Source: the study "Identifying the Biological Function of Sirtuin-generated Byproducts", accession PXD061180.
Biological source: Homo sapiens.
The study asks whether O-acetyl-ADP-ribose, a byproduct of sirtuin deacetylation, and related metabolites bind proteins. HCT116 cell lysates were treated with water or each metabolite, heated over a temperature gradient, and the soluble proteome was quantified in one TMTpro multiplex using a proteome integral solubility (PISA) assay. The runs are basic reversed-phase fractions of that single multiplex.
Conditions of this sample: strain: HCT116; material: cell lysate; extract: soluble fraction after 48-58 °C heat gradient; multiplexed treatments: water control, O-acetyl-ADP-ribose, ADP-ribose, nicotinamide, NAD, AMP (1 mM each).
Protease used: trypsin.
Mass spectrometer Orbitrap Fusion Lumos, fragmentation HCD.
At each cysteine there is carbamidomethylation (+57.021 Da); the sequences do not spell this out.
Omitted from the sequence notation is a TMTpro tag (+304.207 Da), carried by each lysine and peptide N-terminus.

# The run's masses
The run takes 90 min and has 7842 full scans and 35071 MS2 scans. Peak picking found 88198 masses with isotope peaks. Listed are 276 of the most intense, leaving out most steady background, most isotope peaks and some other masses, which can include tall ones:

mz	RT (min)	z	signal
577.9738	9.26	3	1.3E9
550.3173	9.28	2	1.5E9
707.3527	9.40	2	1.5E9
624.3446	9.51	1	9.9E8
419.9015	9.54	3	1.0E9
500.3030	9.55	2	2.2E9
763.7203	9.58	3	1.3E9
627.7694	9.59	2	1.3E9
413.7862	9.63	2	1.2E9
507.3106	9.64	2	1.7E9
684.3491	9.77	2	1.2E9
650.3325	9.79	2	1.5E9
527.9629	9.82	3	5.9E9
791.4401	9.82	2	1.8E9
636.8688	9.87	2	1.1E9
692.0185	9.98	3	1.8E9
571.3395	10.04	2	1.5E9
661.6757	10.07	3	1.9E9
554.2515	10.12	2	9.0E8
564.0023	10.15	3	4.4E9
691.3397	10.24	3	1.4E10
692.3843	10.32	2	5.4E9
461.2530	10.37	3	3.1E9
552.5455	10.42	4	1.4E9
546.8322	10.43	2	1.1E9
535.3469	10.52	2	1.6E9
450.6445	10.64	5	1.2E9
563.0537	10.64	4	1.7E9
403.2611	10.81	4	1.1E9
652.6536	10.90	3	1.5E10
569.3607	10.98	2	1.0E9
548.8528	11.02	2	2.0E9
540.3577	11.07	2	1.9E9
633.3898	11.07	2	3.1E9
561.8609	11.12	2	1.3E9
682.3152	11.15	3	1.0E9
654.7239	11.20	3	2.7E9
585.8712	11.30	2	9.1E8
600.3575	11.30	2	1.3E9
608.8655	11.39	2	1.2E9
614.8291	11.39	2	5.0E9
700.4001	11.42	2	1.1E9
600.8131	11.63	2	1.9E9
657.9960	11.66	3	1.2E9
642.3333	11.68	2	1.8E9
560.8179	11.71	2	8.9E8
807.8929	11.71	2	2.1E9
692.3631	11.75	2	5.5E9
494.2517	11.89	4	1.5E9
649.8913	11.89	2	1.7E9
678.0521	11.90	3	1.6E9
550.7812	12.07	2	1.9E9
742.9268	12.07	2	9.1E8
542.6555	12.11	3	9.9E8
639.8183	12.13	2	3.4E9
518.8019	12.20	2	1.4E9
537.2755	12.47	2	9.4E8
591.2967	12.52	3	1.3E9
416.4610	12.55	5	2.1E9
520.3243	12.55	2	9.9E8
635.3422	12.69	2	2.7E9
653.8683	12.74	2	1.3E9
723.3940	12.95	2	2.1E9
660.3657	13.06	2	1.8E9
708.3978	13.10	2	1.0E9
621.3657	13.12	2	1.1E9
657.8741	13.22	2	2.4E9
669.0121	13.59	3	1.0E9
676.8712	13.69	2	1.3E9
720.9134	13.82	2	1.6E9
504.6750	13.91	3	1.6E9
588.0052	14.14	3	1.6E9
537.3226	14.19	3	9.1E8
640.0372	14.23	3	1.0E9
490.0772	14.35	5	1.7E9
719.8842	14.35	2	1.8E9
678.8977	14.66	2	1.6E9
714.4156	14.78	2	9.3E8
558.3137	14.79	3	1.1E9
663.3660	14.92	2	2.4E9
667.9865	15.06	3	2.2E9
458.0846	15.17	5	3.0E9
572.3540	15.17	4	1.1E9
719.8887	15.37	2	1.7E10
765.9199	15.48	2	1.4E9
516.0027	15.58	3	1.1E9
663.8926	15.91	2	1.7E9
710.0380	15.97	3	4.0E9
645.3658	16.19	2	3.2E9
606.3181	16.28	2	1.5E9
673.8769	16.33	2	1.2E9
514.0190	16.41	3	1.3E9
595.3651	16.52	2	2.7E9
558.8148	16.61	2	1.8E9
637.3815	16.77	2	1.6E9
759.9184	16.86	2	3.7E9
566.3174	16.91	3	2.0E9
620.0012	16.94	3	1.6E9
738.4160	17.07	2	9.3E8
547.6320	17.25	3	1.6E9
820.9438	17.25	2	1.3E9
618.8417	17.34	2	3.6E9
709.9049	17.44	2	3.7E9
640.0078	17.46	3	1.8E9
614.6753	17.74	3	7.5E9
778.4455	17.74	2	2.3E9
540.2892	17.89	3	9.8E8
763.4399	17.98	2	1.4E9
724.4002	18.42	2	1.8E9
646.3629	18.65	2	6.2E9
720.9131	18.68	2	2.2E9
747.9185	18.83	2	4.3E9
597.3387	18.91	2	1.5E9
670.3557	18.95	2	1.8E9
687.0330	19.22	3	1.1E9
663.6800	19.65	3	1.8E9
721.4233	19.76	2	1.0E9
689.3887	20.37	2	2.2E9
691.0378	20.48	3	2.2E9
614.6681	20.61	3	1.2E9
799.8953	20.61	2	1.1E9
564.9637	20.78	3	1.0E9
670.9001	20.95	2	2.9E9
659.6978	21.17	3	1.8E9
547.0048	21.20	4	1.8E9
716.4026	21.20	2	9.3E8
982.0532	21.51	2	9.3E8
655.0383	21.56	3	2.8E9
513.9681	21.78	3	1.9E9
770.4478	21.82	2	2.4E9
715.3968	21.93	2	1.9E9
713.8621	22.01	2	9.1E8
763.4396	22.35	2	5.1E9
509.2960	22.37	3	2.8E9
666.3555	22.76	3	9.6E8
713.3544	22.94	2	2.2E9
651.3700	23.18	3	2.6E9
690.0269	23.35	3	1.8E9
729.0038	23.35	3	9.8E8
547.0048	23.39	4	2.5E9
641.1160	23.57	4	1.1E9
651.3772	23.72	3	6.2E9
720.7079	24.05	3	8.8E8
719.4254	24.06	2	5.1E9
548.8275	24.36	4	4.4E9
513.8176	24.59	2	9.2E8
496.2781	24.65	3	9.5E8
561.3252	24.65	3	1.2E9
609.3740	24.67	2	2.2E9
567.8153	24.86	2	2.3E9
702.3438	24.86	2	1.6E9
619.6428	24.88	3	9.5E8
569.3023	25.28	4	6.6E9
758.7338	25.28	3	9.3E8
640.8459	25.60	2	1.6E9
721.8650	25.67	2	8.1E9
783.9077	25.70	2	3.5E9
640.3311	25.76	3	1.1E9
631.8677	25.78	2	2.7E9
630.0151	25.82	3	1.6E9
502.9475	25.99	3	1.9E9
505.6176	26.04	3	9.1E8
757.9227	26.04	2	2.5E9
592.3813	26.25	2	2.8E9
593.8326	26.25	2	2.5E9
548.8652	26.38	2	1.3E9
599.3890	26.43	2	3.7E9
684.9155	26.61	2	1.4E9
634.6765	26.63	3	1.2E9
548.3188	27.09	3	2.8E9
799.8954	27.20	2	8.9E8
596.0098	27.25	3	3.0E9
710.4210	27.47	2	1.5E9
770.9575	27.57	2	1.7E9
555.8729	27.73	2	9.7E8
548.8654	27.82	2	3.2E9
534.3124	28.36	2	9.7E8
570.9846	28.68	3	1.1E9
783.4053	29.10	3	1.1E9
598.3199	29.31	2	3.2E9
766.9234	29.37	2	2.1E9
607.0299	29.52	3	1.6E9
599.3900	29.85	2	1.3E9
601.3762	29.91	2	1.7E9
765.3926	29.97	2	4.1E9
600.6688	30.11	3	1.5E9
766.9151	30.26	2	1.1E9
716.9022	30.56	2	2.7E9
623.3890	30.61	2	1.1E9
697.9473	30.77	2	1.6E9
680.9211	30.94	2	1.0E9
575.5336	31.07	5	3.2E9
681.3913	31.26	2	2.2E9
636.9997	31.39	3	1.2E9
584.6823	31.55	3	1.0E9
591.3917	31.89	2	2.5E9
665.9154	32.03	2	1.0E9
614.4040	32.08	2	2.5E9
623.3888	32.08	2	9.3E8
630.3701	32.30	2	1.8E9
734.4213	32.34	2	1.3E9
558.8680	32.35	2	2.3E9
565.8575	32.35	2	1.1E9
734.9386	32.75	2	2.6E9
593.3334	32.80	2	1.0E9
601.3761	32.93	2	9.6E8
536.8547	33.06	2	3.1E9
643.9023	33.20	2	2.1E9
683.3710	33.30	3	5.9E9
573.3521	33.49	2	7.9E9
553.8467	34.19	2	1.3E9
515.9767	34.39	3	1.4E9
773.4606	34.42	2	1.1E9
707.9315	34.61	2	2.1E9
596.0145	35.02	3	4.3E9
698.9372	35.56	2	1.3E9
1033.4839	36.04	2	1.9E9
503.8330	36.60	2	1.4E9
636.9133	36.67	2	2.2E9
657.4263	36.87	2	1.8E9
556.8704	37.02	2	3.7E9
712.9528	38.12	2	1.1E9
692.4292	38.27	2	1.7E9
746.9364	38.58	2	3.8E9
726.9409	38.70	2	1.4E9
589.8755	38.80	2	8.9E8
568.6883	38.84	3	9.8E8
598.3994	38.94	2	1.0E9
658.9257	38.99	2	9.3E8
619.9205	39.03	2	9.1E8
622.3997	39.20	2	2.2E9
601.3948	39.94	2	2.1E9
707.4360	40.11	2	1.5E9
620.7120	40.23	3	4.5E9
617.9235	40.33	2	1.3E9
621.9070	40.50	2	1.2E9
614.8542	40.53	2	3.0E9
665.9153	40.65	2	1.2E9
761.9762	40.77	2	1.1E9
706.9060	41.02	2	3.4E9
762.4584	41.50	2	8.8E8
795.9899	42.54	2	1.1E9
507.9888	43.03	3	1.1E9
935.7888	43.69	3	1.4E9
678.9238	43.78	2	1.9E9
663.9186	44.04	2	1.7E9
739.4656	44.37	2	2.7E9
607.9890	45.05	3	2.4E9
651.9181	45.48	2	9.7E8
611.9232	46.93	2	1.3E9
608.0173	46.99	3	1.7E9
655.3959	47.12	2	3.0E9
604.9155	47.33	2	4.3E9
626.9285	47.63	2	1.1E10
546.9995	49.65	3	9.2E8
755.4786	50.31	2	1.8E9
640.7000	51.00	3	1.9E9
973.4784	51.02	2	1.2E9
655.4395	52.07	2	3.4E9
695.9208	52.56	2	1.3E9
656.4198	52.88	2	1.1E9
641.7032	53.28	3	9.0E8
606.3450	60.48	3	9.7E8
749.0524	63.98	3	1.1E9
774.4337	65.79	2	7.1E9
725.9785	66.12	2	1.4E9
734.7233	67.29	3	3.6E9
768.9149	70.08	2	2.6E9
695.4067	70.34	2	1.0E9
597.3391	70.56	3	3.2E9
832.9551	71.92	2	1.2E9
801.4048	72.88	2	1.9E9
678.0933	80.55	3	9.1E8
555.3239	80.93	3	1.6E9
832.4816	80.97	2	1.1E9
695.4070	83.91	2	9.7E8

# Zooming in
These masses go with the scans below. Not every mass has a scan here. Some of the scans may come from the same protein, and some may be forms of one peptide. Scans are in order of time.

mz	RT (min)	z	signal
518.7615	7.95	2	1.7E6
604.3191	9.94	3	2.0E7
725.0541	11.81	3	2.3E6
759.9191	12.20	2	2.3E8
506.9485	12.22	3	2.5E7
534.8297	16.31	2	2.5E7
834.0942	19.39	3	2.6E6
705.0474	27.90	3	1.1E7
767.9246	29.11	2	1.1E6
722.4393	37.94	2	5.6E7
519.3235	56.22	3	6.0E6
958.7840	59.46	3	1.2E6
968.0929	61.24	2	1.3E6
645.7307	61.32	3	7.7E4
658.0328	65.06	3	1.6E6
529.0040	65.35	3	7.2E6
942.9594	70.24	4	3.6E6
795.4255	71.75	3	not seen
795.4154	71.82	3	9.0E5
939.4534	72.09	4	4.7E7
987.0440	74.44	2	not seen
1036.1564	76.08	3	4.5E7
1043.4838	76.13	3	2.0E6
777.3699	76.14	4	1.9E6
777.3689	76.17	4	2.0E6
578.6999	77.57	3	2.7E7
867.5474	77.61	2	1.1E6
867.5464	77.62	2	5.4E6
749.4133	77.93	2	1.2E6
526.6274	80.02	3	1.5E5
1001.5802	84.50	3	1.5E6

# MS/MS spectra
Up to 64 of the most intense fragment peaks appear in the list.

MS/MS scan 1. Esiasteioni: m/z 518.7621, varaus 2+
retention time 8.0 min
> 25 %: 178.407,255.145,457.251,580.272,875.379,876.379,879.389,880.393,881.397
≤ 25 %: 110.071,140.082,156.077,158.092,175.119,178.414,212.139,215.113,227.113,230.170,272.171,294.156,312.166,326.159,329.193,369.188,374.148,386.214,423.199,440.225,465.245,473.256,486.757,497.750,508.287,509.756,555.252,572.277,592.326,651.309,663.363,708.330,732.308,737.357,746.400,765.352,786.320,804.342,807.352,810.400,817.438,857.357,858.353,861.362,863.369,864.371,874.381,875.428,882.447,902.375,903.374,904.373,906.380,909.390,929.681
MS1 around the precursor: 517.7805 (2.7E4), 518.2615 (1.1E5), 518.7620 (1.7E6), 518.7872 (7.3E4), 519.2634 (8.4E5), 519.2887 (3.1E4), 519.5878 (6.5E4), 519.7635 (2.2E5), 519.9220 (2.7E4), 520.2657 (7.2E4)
Fragment matches: 158.092 y1-NH3, 175.119 y1, 255.145 y2-NH3, 272.171 y2, 312.166 y3-NH3, 329.193 y3, 369.188 y4-NH3, 386.214 y4, 440.225 y5-NH3, 457.251 y5, 465.245 b1, 509.756 parent-H2O 2+, 555.252 y6-NH3, 572.277 y6, 580.272 b2, 651.309 b3, 708.330 b4, 737.357 a5, 765.352 b5
Top candidate: CDAGGPR
Assignment confidence: 99%
From: THUMP domain-containing protein 1 (THUMPD1, Q9NXG2)

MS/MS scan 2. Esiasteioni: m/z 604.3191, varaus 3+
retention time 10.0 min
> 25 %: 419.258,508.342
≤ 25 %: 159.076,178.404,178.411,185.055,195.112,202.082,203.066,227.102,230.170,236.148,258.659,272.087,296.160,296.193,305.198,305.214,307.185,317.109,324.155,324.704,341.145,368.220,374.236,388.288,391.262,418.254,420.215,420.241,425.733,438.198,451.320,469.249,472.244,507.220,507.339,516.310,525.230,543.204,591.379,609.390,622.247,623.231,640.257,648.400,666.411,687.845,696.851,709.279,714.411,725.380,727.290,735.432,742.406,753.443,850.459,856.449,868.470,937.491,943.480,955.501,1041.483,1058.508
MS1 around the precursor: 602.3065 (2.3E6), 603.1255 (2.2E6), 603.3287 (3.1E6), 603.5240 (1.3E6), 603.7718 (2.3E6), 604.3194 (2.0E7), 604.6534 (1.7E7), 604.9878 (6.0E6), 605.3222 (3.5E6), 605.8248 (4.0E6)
Fragment matches: 159.076 int GT, 185.055 int SD-H2O, 195.112 int PP, 202.082 int NS, 203.066 int SD, 227.102 int PE, 296.193 y3-H2O 2+, 305.198 y3 2+, 305.214 cleaved tag, 317.109 int NSD, 324.155 int PPE, 324.704 y4-H2O 2+, 341.145 int PEN, 368.220 y5-H2O 2+, 391.262 a1, 419.258 b1, 425.733 y6-H2O 2+, 438.198 int PPEN, 451.320 y1, 469.249 y7-H2O 2+, 508.342 y2, 516.310 b2, 525.230 int PPENS, 543.204 int PENSD, 591.379 y3-H2O, 609.390 y3, 640.257 int PPENSD, 648.400 y4-H2O, 666.411 y4, 687.845 y11-H2O 2+, 696.851 y11 2+, 714.411 a4, 725.380 b4-NH3, 735.432 y5-H2O, 742.406 b4, 753.443 y5, 850.459 y6-H2O, 856.449 b5, 868.470 y6, 937.491 y7-H2O, 943.480 b6, 955.501 y7, 1041.483 b7-NH3, 1058.508 b7
Top candidate: NPPENSDSGTGK
Assignment confidence: 99%
From: Eukaryotic translation initiation factor 5 (EIF5, P55010)

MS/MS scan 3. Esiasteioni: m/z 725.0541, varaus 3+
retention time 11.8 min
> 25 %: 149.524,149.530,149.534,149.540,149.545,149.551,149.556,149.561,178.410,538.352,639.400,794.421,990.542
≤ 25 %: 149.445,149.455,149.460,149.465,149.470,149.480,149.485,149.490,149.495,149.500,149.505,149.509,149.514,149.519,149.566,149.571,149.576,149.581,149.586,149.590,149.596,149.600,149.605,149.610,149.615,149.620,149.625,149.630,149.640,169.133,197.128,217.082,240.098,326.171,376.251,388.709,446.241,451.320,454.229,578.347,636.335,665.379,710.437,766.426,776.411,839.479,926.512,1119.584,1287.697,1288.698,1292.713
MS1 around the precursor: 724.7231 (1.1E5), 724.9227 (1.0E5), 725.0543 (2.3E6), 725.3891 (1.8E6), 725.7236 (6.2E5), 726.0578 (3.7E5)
Fragment matches: 326.171 int EPV, 451.320 y1, 454.229 int PVEQ, 538.352 y2, 578.347 b3, 639.400 y3, 665.379 b4, 710.437 y4, 766.426 a5, 776.411 b5-H2O, 794.421 b5, 839.479 y5, 926.512 y6, 990.542 b7, 1119.584 b8
Top candidate: TTASEPVEQSEATSK
Assignment confidence: 99%
From: Pre-mRNA-splicing regulator WTAP (WTAP, Q15007)

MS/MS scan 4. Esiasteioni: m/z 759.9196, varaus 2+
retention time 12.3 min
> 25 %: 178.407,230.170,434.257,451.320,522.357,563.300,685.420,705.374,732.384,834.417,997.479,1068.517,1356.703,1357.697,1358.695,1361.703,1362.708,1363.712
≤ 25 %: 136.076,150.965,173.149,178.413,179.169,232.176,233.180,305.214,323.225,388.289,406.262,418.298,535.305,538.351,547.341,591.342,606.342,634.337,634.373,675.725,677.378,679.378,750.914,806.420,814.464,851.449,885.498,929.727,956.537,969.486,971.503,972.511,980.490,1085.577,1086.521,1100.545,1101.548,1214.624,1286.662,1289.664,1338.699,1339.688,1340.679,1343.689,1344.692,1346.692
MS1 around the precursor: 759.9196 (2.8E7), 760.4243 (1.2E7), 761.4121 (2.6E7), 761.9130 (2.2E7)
Fragment matches: 136.076 Y immonium, 305.214 cleaved tag, 406.262 a1, 434.257 b1, 451.320 y1, 522.357 y2, 535.305 a2, 563.300 b2, 606.342 a3, 634.337 b3, 677.378 a4, 685.420 y3, 705.374 b4, 750.914 parent-H2O 2+, 806.420 a5, 814.464 y4, 834.417 b5, 885.498 y5, 956.537 y6, 969.486 a6, 997.479 b6, 1068.517 b7, 1085.577 y7
Top candidate: EEAAEYAK
Assignment confidence: 99%
From: Small ribosomal subunit protein eS6 (RPS6, P62753)

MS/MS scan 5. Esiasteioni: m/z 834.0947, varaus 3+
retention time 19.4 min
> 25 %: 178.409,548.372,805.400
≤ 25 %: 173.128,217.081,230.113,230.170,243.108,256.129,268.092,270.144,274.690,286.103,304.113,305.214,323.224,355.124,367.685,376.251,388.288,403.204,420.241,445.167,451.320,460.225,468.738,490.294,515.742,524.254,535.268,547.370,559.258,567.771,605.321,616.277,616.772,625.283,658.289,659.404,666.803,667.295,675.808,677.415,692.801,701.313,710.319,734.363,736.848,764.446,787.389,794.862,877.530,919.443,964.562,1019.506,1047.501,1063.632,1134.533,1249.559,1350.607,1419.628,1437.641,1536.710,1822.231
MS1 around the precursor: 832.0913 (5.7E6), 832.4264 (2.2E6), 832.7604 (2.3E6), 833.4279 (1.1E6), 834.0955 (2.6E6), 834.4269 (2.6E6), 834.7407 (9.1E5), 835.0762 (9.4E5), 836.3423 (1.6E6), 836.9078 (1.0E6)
Fragment matches: 217.081 int DT, 243.108 int NQ, 274.690 y2 2+, 286.103 int SDT-H2O, 304.113 int SDT, 305.214 cleaved tag, 376.251 b1, 445.167 int NQSD, 451.320 y1, 490.294 b2, 548.372 y2, 605.321 b3, 659.404 y3-H2O, 677.415 y3, 734.363 b4, 764.446 y4, 787.389 b5-H2O, 805.400 b5, 877.530 y5, 919.443 b6, 964.562 y6, 1019.506 a7, 1047.501 b7, 1063.632 y7, 1134.533 b8, 1249.559 b9, 1350.607 b10, 1419.628 b11-H2O, 1437.641 b11, 1536.710 b12
Top candidate: ANDEANQSDTSVSLSEPK
Assignment confidence: 99%
From: Centrosomal protein 43 (CEP43, O95684)

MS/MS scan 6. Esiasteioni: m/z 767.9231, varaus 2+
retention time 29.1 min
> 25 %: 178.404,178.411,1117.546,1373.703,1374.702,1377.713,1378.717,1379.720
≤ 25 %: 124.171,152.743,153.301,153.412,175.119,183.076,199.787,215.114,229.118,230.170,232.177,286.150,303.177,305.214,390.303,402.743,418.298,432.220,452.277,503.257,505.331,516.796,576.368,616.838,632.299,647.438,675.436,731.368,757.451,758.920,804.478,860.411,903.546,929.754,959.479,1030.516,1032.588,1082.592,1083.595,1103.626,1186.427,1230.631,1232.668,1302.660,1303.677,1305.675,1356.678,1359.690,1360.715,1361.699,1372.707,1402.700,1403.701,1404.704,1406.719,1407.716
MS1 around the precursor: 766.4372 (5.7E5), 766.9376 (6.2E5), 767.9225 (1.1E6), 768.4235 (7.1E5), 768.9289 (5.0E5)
Fragment matches: 175.119 y1, 215.114 y2-NH3, 286.150 y3-NH3, 303.177 y3, 305.214 cleaved tag, 390.303 a1, 418.298 b1, 432.220 y4, 503.257 y5, 505.331 b2, 576.368 b3, 632.299 y6, 647.438 a4, 675.436 b4, 731.368 y7, 758.920 parent-H2O 2+, 804.478 b5, 860.411 y8, 903.546 b6, 959.479 y9, 1030.516 y10, 1032.588 b7, 1103.626 b8, 1117.546 y11, 1232.668 b9, 1360.715 b11
Top candidate: LSAVEVEAEAGR
Assignment confidence: 99%
From: Tubulin epsilon and delta complex protein 2 (TEDC2, Q7L2K0)

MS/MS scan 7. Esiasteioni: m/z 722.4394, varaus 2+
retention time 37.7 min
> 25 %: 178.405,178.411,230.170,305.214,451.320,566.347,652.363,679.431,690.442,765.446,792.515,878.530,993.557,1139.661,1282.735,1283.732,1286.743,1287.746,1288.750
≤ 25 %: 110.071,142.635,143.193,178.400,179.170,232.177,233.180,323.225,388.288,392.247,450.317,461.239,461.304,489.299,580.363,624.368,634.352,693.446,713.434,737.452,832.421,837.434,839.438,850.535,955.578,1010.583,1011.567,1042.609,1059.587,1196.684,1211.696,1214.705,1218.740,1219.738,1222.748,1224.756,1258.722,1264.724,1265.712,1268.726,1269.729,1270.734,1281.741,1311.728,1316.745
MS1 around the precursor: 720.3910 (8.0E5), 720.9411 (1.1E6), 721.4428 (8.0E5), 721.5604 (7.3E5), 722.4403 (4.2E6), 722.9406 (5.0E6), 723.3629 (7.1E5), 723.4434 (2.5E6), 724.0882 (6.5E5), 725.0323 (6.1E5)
Fragment matches: 305.214 cleaved tag, 451.320 y1, 461.304 a2, 489.299 b2, 566.347 y2, 624.368 a3, 634.352 b3-H2O, 652.363 b3, 679.431 y3, 713.434 parent-H2O 2+, 737.452 a4, 765.446 b4, 792.515 y4, 850.535 a5, 878.530 b5, 955.578 y5, 993.557 b6, 1042.609 y6
Top candidate: PSYLIDK
Assignment confidence: 99%
From: Nck-associated protein 1 (NCKAP1, Q9Y2A7)

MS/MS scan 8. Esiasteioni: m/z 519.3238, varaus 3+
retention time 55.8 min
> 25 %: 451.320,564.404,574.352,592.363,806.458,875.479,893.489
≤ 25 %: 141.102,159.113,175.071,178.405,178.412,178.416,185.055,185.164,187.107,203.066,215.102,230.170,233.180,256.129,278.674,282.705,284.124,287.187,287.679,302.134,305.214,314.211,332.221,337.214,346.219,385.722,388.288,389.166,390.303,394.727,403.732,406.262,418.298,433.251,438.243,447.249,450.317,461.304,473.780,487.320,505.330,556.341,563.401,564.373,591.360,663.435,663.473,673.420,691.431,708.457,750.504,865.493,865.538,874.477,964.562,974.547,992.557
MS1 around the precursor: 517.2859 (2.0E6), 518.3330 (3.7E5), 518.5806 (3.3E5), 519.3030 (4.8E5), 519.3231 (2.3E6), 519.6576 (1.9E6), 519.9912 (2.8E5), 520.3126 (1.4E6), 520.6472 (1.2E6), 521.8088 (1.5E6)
Fragment matches: 159.113 int SV-CO, 175.071 int SS, 185.055 int DS-H2O, 187.107 int SV, 203.066 int DS, 215.102 int VD, 282.705 y2 2+, 284.124 int SVD-H2O, 302.134 int SVD, 305.214 cleaved tag, 389.166 int SSVD, 390.303 a1, 418.298 b1, 451.320 y1, 487.320 b2-H2O, 505.330 b2, 564.373 a3, 564.404 y2, 574.352 b3-H2O, 592.363 b3, 663.435 a4, 663.473 y3, 673.420 b4-H2O, 691.431 b4, 750.504 y4, 806.458 b5, 865.493 a6, 865.538 y5, 875.479 b6-H2O, 893.489 b6, 964.562 a7, 974.547 b7-H2O, 992.557 b7
Top candidate: LSSVDSVLK
Assignment confidence: 99%
From: Nck-associated protein 1 (NCKAP1, Q9Y2A7)

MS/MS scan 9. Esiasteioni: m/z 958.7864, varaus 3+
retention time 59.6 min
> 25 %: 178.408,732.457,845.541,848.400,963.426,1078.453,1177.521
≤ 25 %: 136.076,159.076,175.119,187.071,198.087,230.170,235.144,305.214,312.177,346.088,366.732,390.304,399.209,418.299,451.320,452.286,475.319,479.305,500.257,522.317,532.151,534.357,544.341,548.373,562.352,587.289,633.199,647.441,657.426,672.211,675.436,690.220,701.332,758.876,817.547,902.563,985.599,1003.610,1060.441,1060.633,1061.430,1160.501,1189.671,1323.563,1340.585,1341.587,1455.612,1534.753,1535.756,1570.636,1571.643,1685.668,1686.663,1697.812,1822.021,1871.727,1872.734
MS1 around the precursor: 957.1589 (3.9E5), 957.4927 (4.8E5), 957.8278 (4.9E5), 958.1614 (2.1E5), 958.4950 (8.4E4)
Fragment matches: 136.076 Y immonium, 159.076 int GT, 175.119 y1, 187.071 int GE, 305.214 cleaved tag, 312.177 y2, 346.088 int DDD, 390.304 a1, 399.209 y3, 418.299 b1, 475.319 b2, 500.257 y4, 534.357 a3, 544.341 b3-H2O, 562.352 b3, 587.289 y5, 647.441 a4, 657.426 b4-H2O, 675.436 b4, 701.332 y6, 732.457 b5, 817.547 a6, 845.541 b6, 848.400 y7, 902.563 b7, 963.426 y8, 985.599 b8-H2O, 1003.610 b8, 1060.441 y9-H2O, 1060.633 b9, 1061.430 y9-NH3, 1078.453 y9, 1160.501 y10-NH3, 1177.521 y10, 1189.671 b10, 1323.563 y11-NH3, 1340.585 y11, 1341.587 y11 13C, 1455.612 y12, 1534.753 b13, 1535.756 b13 13C, 1570.636 y13, 1571.643 y13 13C, 1685.668 y14, 1686.663 y14 13C, 1697.812 b14, 1871.727 y16, 1872.734 y16 13C
Top candidate: IGSLGLGTGEDDDYVDDFNSTSHR
Assignment confidence: 99%
From: Centrosomal protein 43 (CEP43, O95684)

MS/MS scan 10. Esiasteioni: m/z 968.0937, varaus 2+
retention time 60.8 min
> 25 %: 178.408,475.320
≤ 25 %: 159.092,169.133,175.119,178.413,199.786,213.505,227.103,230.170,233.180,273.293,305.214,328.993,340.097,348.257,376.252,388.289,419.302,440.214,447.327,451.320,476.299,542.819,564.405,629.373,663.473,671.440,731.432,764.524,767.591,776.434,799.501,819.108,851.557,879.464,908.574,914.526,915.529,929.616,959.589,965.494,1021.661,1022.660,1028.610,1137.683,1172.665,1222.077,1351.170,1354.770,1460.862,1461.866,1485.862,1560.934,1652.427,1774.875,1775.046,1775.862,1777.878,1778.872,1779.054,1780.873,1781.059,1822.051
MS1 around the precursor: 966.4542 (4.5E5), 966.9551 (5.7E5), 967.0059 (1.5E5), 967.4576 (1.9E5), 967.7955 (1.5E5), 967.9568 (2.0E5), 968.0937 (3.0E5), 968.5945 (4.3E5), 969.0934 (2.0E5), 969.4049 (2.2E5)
Fragment matches: 305.214 cleaved tag, 348.257 a1, 376.252 b1, 440.214 int PVQD, 447.327 a2, 451.320 y1, 475.320 b2, 564.405 y2, 663.473 y3, 671.440 b4, 764.524 y4, 799.501 b5, 851.557 y5, 908.574 y6, 914.526 b6, 1021.661 y7, 1460.862 y11
Top candidate: AVPVQDLGSTVIK
Assignment confidence: 99%
From: Acetyl-CoA acetyltransferase, cytosolic (ACAT2, Q9BWD1)

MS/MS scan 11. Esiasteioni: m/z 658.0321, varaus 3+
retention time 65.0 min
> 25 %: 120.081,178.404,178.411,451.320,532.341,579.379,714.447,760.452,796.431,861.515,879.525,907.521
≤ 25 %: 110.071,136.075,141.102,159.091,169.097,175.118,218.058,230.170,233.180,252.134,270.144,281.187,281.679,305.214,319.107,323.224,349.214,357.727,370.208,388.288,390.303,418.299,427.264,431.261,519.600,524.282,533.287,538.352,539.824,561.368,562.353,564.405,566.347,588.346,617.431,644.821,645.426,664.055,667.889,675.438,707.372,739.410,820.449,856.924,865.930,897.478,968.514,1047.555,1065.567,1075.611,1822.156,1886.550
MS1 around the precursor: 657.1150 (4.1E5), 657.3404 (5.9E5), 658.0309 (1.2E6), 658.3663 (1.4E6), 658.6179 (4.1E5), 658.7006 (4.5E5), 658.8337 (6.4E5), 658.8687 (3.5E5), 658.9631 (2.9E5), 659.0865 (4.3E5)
Fragment matches: 120.081 F immonium, 141.102 int PA-CO, 169.097 int PA, 218.058 int GC, 252.134 int PAT-H2O, 270.144 int PAT, 281.679 y2-NH3 2+, 305.214 cleaved tag, 319.107 int TGC, 370.208 y3 2+, 390.303 a1, 418.299 b1, 451.320 y1, 524.282 y7-H2O 2+, 532.341 b2, 533.287 y7 2+, 561.368 y2-H2O, 562.353 y2-NH3, 579.379 y2, 617.431 a3, 645.426 b3, 739.410 y3, 760.452 b4, 796.431 y4, 879.525 a5, 897.478 y5, 907.521 b5, 968.514 y6, 1047.555 y7-H2O, 1065.567 y7, 1075.611 b7
Top candidate: LNIS[Formyl]FPATGCQK
Assignment confidence: 90%
From: Small ribosomal subunit protein eS6 (RPS6, P62753)

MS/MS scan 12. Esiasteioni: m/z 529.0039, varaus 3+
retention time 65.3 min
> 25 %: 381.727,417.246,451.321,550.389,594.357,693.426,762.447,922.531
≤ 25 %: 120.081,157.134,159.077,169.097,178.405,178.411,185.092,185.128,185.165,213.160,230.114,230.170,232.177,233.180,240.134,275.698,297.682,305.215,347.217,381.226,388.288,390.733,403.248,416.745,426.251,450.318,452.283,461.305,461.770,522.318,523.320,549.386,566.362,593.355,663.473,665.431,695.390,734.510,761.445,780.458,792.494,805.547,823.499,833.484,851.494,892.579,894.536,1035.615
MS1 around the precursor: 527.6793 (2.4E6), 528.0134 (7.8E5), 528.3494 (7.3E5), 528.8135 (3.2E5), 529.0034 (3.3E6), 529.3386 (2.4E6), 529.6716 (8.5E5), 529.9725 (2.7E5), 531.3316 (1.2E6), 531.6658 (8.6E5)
Fragment matches: 120.081 F immonium, 157.134 int AI-CO, 159.077 int SA, 185.128 int AI, 185.165 int IV-CO, 213.160 int IV, 230.114 int SAA, 275.698 y2 2+, 305.215 cleaved tag, 451.321 y1, 452.283 b1, 523.320 b2, 550.389 y2, 566.362 a3, 594.357 b3, 663.473 y3, 665.431 a4, 693.426 b4, 734.510 y4, 762.447 b5-H2O, 780.458 b5, 805.547 y5, 823.499 a6, 833.484 b6-H2O, 851.494 b6, 892.579 y6, 894.536 a7, 922.531 b7, 1035.615 b8
Top candidate: FAAVSAAIVK
Assignment confidence: 99%
From: Acetyl-CoA acetyltransferase, cytosolic (ACAT2, Q9BWD1)

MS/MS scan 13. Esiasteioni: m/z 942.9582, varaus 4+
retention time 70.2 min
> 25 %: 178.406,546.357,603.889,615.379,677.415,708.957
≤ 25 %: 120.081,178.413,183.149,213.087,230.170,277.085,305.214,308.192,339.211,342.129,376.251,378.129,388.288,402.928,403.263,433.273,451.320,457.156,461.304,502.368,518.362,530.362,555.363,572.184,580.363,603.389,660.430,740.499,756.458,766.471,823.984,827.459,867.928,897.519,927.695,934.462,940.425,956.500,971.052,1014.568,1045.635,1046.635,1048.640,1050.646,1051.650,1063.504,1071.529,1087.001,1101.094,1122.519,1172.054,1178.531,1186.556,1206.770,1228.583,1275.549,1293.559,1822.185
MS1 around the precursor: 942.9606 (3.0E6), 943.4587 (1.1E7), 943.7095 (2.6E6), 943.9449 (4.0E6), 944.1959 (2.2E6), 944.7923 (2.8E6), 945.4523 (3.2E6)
Fragment matches: 120.081 F immonium, 213.087 int DP, 277.085 int M[Oxidation]E, 305.214 cleaved tag, 339.211 y3 2+, 376.251 b1, 378.129 int FDD, 402.928 y5 3+, 403.263 y5 3+ 13C, 433.273 b2, 451.320 y1, 502.368 int PK-CO, 518.362 a3, 530.362 int PK, 546.357 b3, 555.363 y4 2+, 580.363 y2, 603.889 y5 2+, 660.430 y6 2+, 677.415 y3, 708.957 y7 2+, 740.499 int PIPK, 756.458 int PKPE, 766.471 y8 2+, 823.984 y9 2+, 897.519 y10 2+, 934.462 b6, 971.052 y11 2+, 1014.568 y12 2+, 1063.504 b7, 1178.531 b8, 1206.770 y5, 1275.549 b9-H2O, 1293.559 b9
Top candidate: AGLCP[Oxidation]DEDDM[Oxidation]EGDSFFDDPIPKPEK
Assignment confidence: 75%
Next best: another sequence or form (25%)
From: Centrosomal protein 43 (CEP43, O95684), if the peptide is right

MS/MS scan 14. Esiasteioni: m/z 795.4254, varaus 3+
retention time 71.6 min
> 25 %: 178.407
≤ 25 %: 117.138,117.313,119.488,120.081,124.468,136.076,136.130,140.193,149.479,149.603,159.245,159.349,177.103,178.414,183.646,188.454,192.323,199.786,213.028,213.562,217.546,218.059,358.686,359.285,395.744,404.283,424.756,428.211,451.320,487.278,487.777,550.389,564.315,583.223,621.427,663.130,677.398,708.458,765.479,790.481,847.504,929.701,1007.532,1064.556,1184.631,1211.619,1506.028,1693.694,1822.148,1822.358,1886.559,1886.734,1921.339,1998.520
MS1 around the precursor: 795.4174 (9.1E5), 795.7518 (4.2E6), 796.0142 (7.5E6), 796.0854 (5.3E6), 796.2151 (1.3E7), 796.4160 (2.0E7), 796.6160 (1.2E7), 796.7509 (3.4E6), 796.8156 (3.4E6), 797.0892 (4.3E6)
Fragment matches: 120.081 F immonium, 136.076 Y immonium, 404.283 b1, 451.320 y1, 550.389 y2, 564.315 b2, 621.427 y3, 677.398 b3, 708.458 y4, 765.479 y5, 790.481 b4, 847.504 b5, 1007.532 b6, 1064.556 b7, 1211.619 b8
Top candidate: VCLIGCGFSTGYGSAVK
Assignment confidence: 99%
From: Alcohol dehydrogenase 1C (ADH1C, P00326)

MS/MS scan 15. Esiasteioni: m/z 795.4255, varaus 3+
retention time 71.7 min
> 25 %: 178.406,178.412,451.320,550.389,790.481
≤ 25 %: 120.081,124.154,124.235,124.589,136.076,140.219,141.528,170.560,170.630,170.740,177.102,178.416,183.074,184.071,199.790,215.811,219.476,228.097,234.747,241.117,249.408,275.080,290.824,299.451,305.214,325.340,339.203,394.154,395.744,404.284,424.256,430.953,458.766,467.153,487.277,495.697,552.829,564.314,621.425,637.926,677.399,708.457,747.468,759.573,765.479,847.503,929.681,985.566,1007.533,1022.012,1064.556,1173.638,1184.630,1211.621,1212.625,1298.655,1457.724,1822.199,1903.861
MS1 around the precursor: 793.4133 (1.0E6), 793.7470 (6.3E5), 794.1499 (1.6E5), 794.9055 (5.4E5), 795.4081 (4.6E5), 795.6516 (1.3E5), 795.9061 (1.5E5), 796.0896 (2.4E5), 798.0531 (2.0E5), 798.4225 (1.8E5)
Same precursor as scan 14 and at about the same time. The peaks in common include that scan's b6, b7, b8, y1, y2, y3, y4 and y5.
Fragment matches: 120.081 F immonium, 136.076 Y immonium, 275.080 int GCG, 305.214 cleaved tag, 404.284 b1, 451.320 y1, 550.389 y2, 564.314 b2, 621.425 y3, 677.399 b3, 708.457 y4, 747.468 y5-H2O, 765.479 y5, 790.481 b4, 847.503 b5, 985.566 y7, 1007.533 b6, 1064.556 b7, 1173.638 y9, 1211.621 b8, 1298.655 b9
Top candidate: VCLIGCGFSTGYGSAVK
Assignment confidence: 99%
From: Alcohol dehydrogenase 1C (ADH1C, P00326)

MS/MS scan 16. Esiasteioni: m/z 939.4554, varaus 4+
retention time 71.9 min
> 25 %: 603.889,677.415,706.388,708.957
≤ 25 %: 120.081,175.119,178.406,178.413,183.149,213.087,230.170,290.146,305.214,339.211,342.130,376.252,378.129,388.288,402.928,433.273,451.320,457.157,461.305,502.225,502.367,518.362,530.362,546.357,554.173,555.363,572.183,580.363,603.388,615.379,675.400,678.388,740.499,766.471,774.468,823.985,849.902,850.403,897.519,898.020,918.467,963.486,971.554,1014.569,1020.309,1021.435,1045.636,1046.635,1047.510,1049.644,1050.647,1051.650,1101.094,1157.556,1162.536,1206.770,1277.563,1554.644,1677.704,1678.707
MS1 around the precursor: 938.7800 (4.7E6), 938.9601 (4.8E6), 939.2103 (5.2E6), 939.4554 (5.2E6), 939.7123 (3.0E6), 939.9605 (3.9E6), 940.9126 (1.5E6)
Fragment matches: 120.081 F immonium, 213.087 int PD, 305.214 cleaved tag, 339.211 y3 2+, 342.130 int PDE, 376.252 b1, 378.129 int FDD, 402.928 y5 3+, 433.273 b2, 451.320 y1, 457.157 int PDED, 502.367 int PK-CO, 518.362 a3, 530.362 int PK, 546.357 b3, 555.363 y4 2+, 572.183 int PDEDD, 580.363 y2, 603.889 y5 2+, 677.415 y3, 706.388 b4, 708.957 y7 2+, 740.499 int PIPK, 766.471 y8 2+, 823.985 y9 2+, 897.519 y10 2+, 898.020 y10 2+ 13C, 918.467 b6, 1014.569 y12 2+, 1047.510 b7, 1162.536 b8, 1206.770 y5, 1277.563 b9
Top candidate: AGLCPDEDDM[Oxidation]EGDSFFDDPIPKPEK as its M+2 isotope
Assignment confidence: 90%
From: Centrosomal protein 43 (CEP43, O95684)

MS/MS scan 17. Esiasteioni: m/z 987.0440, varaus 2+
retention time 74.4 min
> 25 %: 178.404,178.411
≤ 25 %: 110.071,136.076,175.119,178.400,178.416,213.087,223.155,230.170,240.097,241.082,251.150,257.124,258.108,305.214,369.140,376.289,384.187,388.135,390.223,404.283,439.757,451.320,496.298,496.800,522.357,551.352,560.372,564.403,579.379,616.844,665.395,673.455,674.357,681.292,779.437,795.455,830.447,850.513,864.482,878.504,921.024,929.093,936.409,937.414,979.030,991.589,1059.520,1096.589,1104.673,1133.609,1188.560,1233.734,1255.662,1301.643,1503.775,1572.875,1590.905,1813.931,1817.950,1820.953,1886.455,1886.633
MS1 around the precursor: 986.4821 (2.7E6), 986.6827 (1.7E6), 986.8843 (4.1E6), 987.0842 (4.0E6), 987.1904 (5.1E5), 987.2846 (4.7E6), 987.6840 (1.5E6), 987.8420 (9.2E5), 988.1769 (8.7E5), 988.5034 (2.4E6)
Fragment matches: 110.071 H immonium, 305.214 cleaved tag, 376.289 a1, 384.187 y3, 404.283 b1, 551.352 b2, 665.395 b3, 779.437 b4, 850.513 a5, 878.504 b5, 991.589 b6, 1104.673 b7, 1572.875 b11-NH3
Top candidate: VFNNVLLQQTQHLD
Assignment confidence: 99%
From: Nck-associated protein 1 (NCKAP1, Q9Y2A7)

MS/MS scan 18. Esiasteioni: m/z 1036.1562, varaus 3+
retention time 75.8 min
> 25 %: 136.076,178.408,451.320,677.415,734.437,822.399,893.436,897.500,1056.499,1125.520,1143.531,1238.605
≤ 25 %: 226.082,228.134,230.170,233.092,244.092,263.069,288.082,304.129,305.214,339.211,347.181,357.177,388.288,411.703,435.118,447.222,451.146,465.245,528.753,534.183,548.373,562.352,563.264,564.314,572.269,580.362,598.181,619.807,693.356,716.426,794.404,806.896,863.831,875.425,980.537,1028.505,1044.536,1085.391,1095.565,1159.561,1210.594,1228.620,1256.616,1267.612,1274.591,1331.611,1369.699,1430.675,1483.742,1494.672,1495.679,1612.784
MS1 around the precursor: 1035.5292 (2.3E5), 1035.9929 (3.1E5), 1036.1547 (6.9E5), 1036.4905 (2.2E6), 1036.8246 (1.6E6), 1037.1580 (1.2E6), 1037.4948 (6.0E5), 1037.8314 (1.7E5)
Fragment matches: 136.076 Y immonium, 226.082 int NE-H2O, 228.134 int LN, 244.092 int NE, 263.069 int DM[Oxidation], 288.082 int GDD, 305.214 cleaved tag, 339.211 y3 2+, 357.177 int LNE, 435.118 int GDDM[Oxidation], 451.146 int YGDD, 451.320 y1, 465.245 b1, 562.352 y2-H2O, 564.314 b2, 580.362 y2, 677.415 y3, 693.356 b3, 716.426 y4-H2O, 734.437 y4, 794.404 a4, 822.399 b4, 875.425 b5-H2O, 893.436 b5, 897.500 y5, 980.537 y6-CH4SO, 1028.505 a6, 1044.536 y6, 1056.499 b6, 1095.565 y7-CH4SO, 1125.520 b7-H2O, 1143.531 b7, 1159.561 y7, 1210.594 y8-CH4SO, 1228.620 a8, 1238.605 b8-H2O, 1256.616 b8, 1267.612 y9-CH4SO, 1274.591 y8, 1331.611 y9, 1369.699 b9, 1430.675 y10-CH4SO, 1483.742 b10, 1494.672 y10, 1495.679 y10 13C, 1612.784 b11
Top candidate: CVEEAYSLLNEYGDDM[Oxidation]YGPEK
Assignment confidence: 99%
From: THUMP domain-containing protein 1 (THUMPD1, Q9NXG2)

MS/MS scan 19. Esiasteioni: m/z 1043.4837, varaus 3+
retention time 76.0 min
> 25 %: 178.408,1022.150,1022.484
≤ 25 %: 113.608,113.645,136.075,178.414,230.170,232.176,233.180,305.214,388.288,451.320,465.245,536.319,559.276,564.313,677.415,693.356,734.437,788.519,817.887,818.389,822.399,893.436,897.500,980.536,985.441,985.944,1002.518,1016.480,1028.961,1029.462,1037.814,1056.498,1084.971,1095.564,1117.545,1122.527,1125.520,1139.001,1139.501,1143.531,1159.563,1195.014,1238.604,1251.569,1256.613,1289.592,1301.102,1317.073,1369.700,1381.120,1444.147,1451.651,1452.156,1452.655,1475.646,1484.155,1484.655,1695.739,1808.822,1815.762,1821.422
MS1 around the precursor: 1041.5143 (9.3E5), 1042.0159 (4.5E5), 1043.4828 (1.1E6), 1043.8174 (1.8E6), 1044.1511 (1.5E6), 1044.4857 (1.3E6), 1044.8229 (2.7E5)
Relative to scan 18, this peptide measures about 21.98 Da heavier. Recurring here: that scan's b7, b8, b9, y1, y3, y4, y5 and y7.
Fragment matches: 136.075 Y immonium, 305.214 cleaved tag, 451.320 y1, 465.245 b1, 536.319 a2, 564.313 b2, 677.415 y3, 693.356 b3, 734.437 y4, 822.399 b4, 893.436 b5, 897.500 y5, 980.536 y6-CH4SO, 1022.150 parent-CH4SO 3+, 1037.814 parent-NH3 3+, 1056.498 b6, 1095.564 y7-CH4SO, 1125.520 b7-H2O, 1143.531 b7, 1159.563 y7, 1238.604 b8-H2O, 1256.613 b8, 1289.592 y9-CH4SO, 1369.700 b9, 1452.655 y10-CH4SO, 1695.739 y12-CH4SO, 1808.822 y13-CH4SO
Top candidate: CVEEAYSLLNEYGDDM[Oxidation]YGPEK + a sodium ion in place of a proton (+21.982 Da) (site open)
Assignment confidence: 90%
From: THUMP domain-containing protein 1 (THUMPD1, Q9NXG2)

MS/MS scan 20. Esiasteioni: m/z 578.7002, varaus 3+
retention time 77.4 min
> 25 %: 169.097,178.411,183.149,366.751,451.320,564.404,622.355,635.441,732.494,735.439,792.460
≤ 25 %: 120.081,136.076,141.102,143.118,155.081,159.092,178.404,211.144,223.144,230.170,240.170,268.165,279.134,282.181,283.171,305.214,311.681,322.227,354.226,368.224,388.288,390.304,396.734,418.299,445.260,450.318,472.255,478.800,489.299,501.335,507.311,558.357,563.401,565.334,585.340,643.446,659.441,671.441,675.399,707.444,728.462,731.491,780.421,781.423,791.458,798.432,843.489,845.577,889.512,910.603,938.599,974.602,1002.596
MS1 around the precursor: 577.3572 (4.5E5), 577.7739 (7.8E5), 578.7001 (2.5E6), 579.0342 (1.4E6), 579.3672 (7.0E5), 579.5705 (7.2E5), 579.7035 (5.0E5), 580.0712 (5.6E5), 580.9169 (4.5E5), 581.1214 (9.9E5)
Fragment matches: 141.102 int PA-CO, 155.081 int GP, 169.097 int PA, 183.149 int PI-CO, 211.144 int PI, 268.165 int IGP, 282.181 int IPA, 305.214 cleaved tag, 366.751 y4 2+, 390.304 a1, 418.299 b1, 451.320 y1, 501.335 b2-CH4SO, 558.357 b3-CH4SO, 564.404 y2, 565.334 b2, 622.355 b3, 635.441 y3, 671.441 b4-CH4SO, 707.444 a4, 728.462 b5-CH4SO, 732.494 y4, 735.439 b4, 792.460 b5, 845.577 y5, 889.512 b6, 938.599 b7-CH4SO, 974.602 a7, 1002.596 b7
Top candidate: IM[Oxidation]GIGPIPAIK
Assignment confidence: 99%
From: Acetyl-CoA acetyltransferase, cytosolic (ACAT2, Q9BWD1)

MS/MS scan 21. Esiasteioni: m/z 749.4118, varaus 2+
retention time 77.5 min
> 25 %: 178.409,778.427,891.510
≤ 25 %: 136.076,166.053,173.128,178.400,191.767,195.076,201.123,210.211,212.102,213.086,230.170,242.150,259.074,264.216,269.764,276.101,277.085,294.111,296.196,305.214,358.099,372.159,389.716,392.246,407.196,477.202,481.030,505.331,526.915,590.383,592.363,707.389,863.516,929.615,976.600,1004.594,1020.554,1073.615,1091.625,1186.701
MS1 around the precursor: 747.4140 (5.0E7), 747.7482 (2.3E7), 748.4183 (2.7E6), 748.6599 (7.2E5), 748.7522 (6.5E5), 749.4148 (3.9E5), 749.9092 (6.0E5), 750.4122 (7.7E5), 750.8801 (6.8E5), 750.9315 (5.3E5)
Fragment matches: 166.053 y1, 173.128 int LS-CO, 201.123 int LS, 242.150 int LQ, 276.101 y2-H2O, 277.085 y2-NH3, 294.111 y2, 305.214 cleaved tag, 392.246 b1, 407.196 y3, 477.202 y4-NH3, 505.331 b2, 592.363 b3, 707.389 b4, 778.427 b5, 863.516 a6, 891.510 b6, 976.600 a7, 1004.594 b7, 1073.615 b8-H2O, 1091.625 b8, 1186.701 b9-H2O
Top candidate: SLSDALISLQM[Oxidation]
Assignment confidence: 99%
From: Nck-associated protein 1 (NCKAP1, Q9Y2A7)

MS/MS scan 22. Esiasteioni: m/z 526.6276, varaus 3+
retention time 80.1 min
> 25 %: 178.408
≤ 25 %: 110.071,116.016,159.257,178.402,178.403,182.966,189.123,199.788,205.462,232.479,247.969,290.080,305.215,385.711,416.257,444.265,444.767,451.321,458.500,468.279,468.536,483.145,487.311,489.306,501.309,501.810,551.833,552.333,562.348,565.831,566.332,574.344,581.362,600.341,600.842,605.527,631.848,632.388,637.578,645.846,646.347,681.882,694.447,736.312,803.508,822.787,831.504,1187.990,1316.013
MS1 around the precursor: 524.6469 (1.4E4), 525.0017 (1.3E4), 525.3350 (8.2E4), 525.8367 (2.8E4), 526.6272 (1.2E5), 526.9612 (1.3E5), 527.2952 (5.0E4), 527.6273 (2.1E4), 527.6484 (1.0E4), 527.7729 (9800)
Fragment matches: 110.071 H immonium, 189.123 y2, 305.215 cleaved tag, 416.257 b4 2+, 444.767 b5 2+, 468.279 b1, 501.309 b6 2+, 501.810 b6 2+ 13C, 565.831 b7 2+, 566.332 b7 2+ 13C, 581.362 b2, 645.846 b8 2+, 694.447 b3, 803.508 a4, 831.504 b4
Top candidate: YLLHGLECVVA
Assignment confidence: 99%
From: Eukaryotic translation initiation factor 5 (EIF5, P55010)

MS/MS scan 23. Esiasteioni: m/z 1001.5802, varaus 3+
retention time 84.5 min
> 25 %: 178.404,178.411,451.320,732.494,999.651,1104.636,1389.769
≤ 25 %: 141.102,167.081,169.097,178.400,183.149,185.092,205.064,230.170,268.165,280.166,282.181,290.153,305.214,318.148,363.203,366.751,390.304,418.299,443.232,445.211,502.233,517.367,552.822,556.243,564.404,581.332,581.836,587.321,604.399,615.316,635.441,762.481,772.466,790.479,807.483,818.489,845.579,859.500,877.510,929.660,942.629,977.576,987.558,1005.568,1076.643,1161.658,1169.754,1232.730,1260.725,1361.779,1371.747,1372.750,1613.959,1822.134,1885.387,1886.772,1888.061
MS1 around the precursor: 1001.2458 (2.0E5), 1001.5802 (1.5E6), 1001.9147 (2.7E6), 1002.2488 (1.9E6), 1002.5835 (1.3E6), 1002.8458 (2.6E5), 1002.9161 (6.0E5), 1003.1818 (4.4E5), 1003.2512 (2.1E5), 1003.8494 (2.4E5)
Compared with scan 20, this peptide measures about 1268.64 Da heavier. The peaks in common include that scan's b1, y1, y2, y3, y4, y4 2+ and y5.
Fragment matches: 141.102 int PA-CO, 167.081 int PS-H2O, 169.097 int PA, 185.092 int PS, 205.064 int M[Oxidation]G, 268.165 int IGP, 282.181 int IPA, 305.214 cleaved tag, 318.148 int IM[Oxidation]G, 366.751 y4 2+, 390.304 a1, 418.299 b1, 445.211 int PSIM[Oxidation], 451.320 y1, 502.233 int PSIM[Oxidation]G, 517.367 b2, 564.404 y2, 604.399 b3, 615.316 int PSIM[Oxidation]GI, 635.441 y3, 732.494 y4, 762.481 a4, 772.466 b4-H2O, 790.479 b4, 807.483 y13 2+, 845.579 y5, 859.500 b5-H2O, 877.510 b5, 942.629 y6, 977.576 a6, 987.558 b6-H2O, 999.651 y7, 1005.568 b6, 1076.643 a7, 1104.636 b7, 1161.658 b8, 1169.754 y9, 1232.730 a9, 1260.725 b9, 1361.779 a10, 1371.747 b10-H2O, 1372.750 b10-NH3, 1389.769 b10, 1613.959 y13
Top candidate: IVSWSQVGVEPSIM[Oxidation]GIGPIPAIK
Assignment confidence: 99%
From: Acetyl-CoA acetyltransferase, cytosolic (ACAT2, Q9BWD1)

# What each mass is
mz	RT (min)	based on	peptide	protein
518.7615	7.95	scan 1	CDAGGPR	THUMPD1
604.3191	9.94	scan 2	NPPENSDSGTGK	EIF5
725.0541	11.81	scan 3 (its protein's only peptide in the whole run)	TTASEPVEQSEATSK	WTAP (rests on one peptide)
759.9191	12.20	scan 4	EEAAEYAK	RPS6
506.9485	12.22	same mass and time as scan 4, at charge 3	EEAAEYAK	RPS6
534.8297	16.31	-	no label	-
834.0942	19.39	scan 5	ANDEANQSDTSVSLSEPK	CEP43
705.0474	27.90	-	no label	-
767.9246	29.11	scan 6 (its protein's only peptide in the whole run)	LSAVEVEAEAGR	TEDC2 (rests on one peptide)
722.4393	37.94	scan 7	PSYLIDK	NCKAP1
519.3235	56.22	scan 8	LSSVDSVLK	NCKAP1
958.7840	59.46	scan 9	IGSLGLGTGEDDDYVDDFNSTSHR	CEP43
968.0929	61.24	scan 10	AVPVQDLGSTVIK	ACAT2
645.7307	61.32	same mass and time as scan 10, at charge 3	AVPVQDLGSTVIK	ACAT2
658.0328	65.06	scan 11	LNIS[Formyl]FPATGCQK	RPS6
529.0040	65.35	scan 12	FAAVSAAIVK	ACAT2
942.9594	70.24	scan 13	AGLCP[Oxidation]DEDDM[Oxidation]EGDSFFDDPIPKPEK (uncertain)	CEP43, if the peptide is right
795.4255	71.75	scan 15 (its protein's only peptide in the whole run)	VCLIGCGFSTGYGSAVK	ADH1C (rests on one peptide)
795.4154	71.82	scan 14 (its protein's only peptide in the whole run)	VCLIGCGFSTGYGSAVK	ADH1C (rests on one peptide)
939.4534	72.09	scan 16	AGLCPDEDDM[Oxidation]EGDSFFDDPIPKPEK as its M+2 isotope	CEP43
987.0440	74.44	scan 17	VFNNVLLQQTQHLD	NCKAP1
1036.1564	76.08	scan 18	CVEEAYSLLNEYGDDM[Oxidation]YGPEK	THUMPD1
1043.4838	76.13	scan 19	CVEEAYSLLNEYGDDM[Oxidation]YGPEK, carrying a sodium ion in place of a proton (+21.982 Da) at an undetermined site	THUMPD1
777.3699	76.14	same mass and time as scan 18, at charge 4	CVEEAYSLLNEYGDDM[Oxidation]YGPEK	THUMPD1
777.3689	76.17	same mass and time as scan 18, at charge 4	CVEEAYSLLNEYGDDM[Oxidation]YGPEK	THUMPD1
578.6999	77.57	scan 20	IM[Oxidation]GIGPIPAIK	ACAT2
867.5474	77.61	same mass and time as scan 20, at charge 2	IM[Oxidation]GIGPIPAIK	ACAT2
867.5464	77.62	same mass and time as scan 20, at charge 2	IM[Oxidation]GIGPIPAIK	ACAT2
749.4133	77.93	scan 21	SLSDALISLQM[Oxidation]	NCKAP1
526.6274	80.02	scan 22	YLLHGLECVVA	EIF5
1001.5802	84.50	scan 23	IVSWSQVGVEPSIM[Oxidation]GIGPIPAIK	ACAT2

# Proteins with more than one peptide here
- Scans 1, 18 and 19: 2 peptides of THUMP domain-containing protein 1 (THUMPD1, Q9NXG2). These scans cover residues 31-37 and 57-77 of its 353 residues.
- Scans 2 and 22: 2 peptides of Eukaryotic translation initiation factor 5 (EIF5, P55010). These scans cover residues 144-155 and 313-323 of its 431 residues.
- Scans 4 and 11: 2 peptides of Small ribosomal subunit protein eS6 (RPS6, P62753). These scans cover residues 3-14 and 204-211 of its 249 residues.
- Scans 5, 9 and 16: 3 peptides of Centrosomal protein 43 (CEP43, O95684). These scans cover residues 195-212, 241-265 and 324-347 of its 399 residues. Scan 13 may belong here too.
- Scans 7, 8, 17 and 21: 4 peptides of Nck-associated protein 1 (NCKAP1, Q9Y2A7). These scans cover residues 45-51, 202-212, 764-777 and 897-905 of its 1128 residues.
- Scans 10, 12, 20 and 23: 4 peptides of Acetyl-CoA acetyltransferase, cytosolic (ACAT2, Q9BWD1). These scans cover residues 27-39, 280-302 and 324-333 of its 397 residues.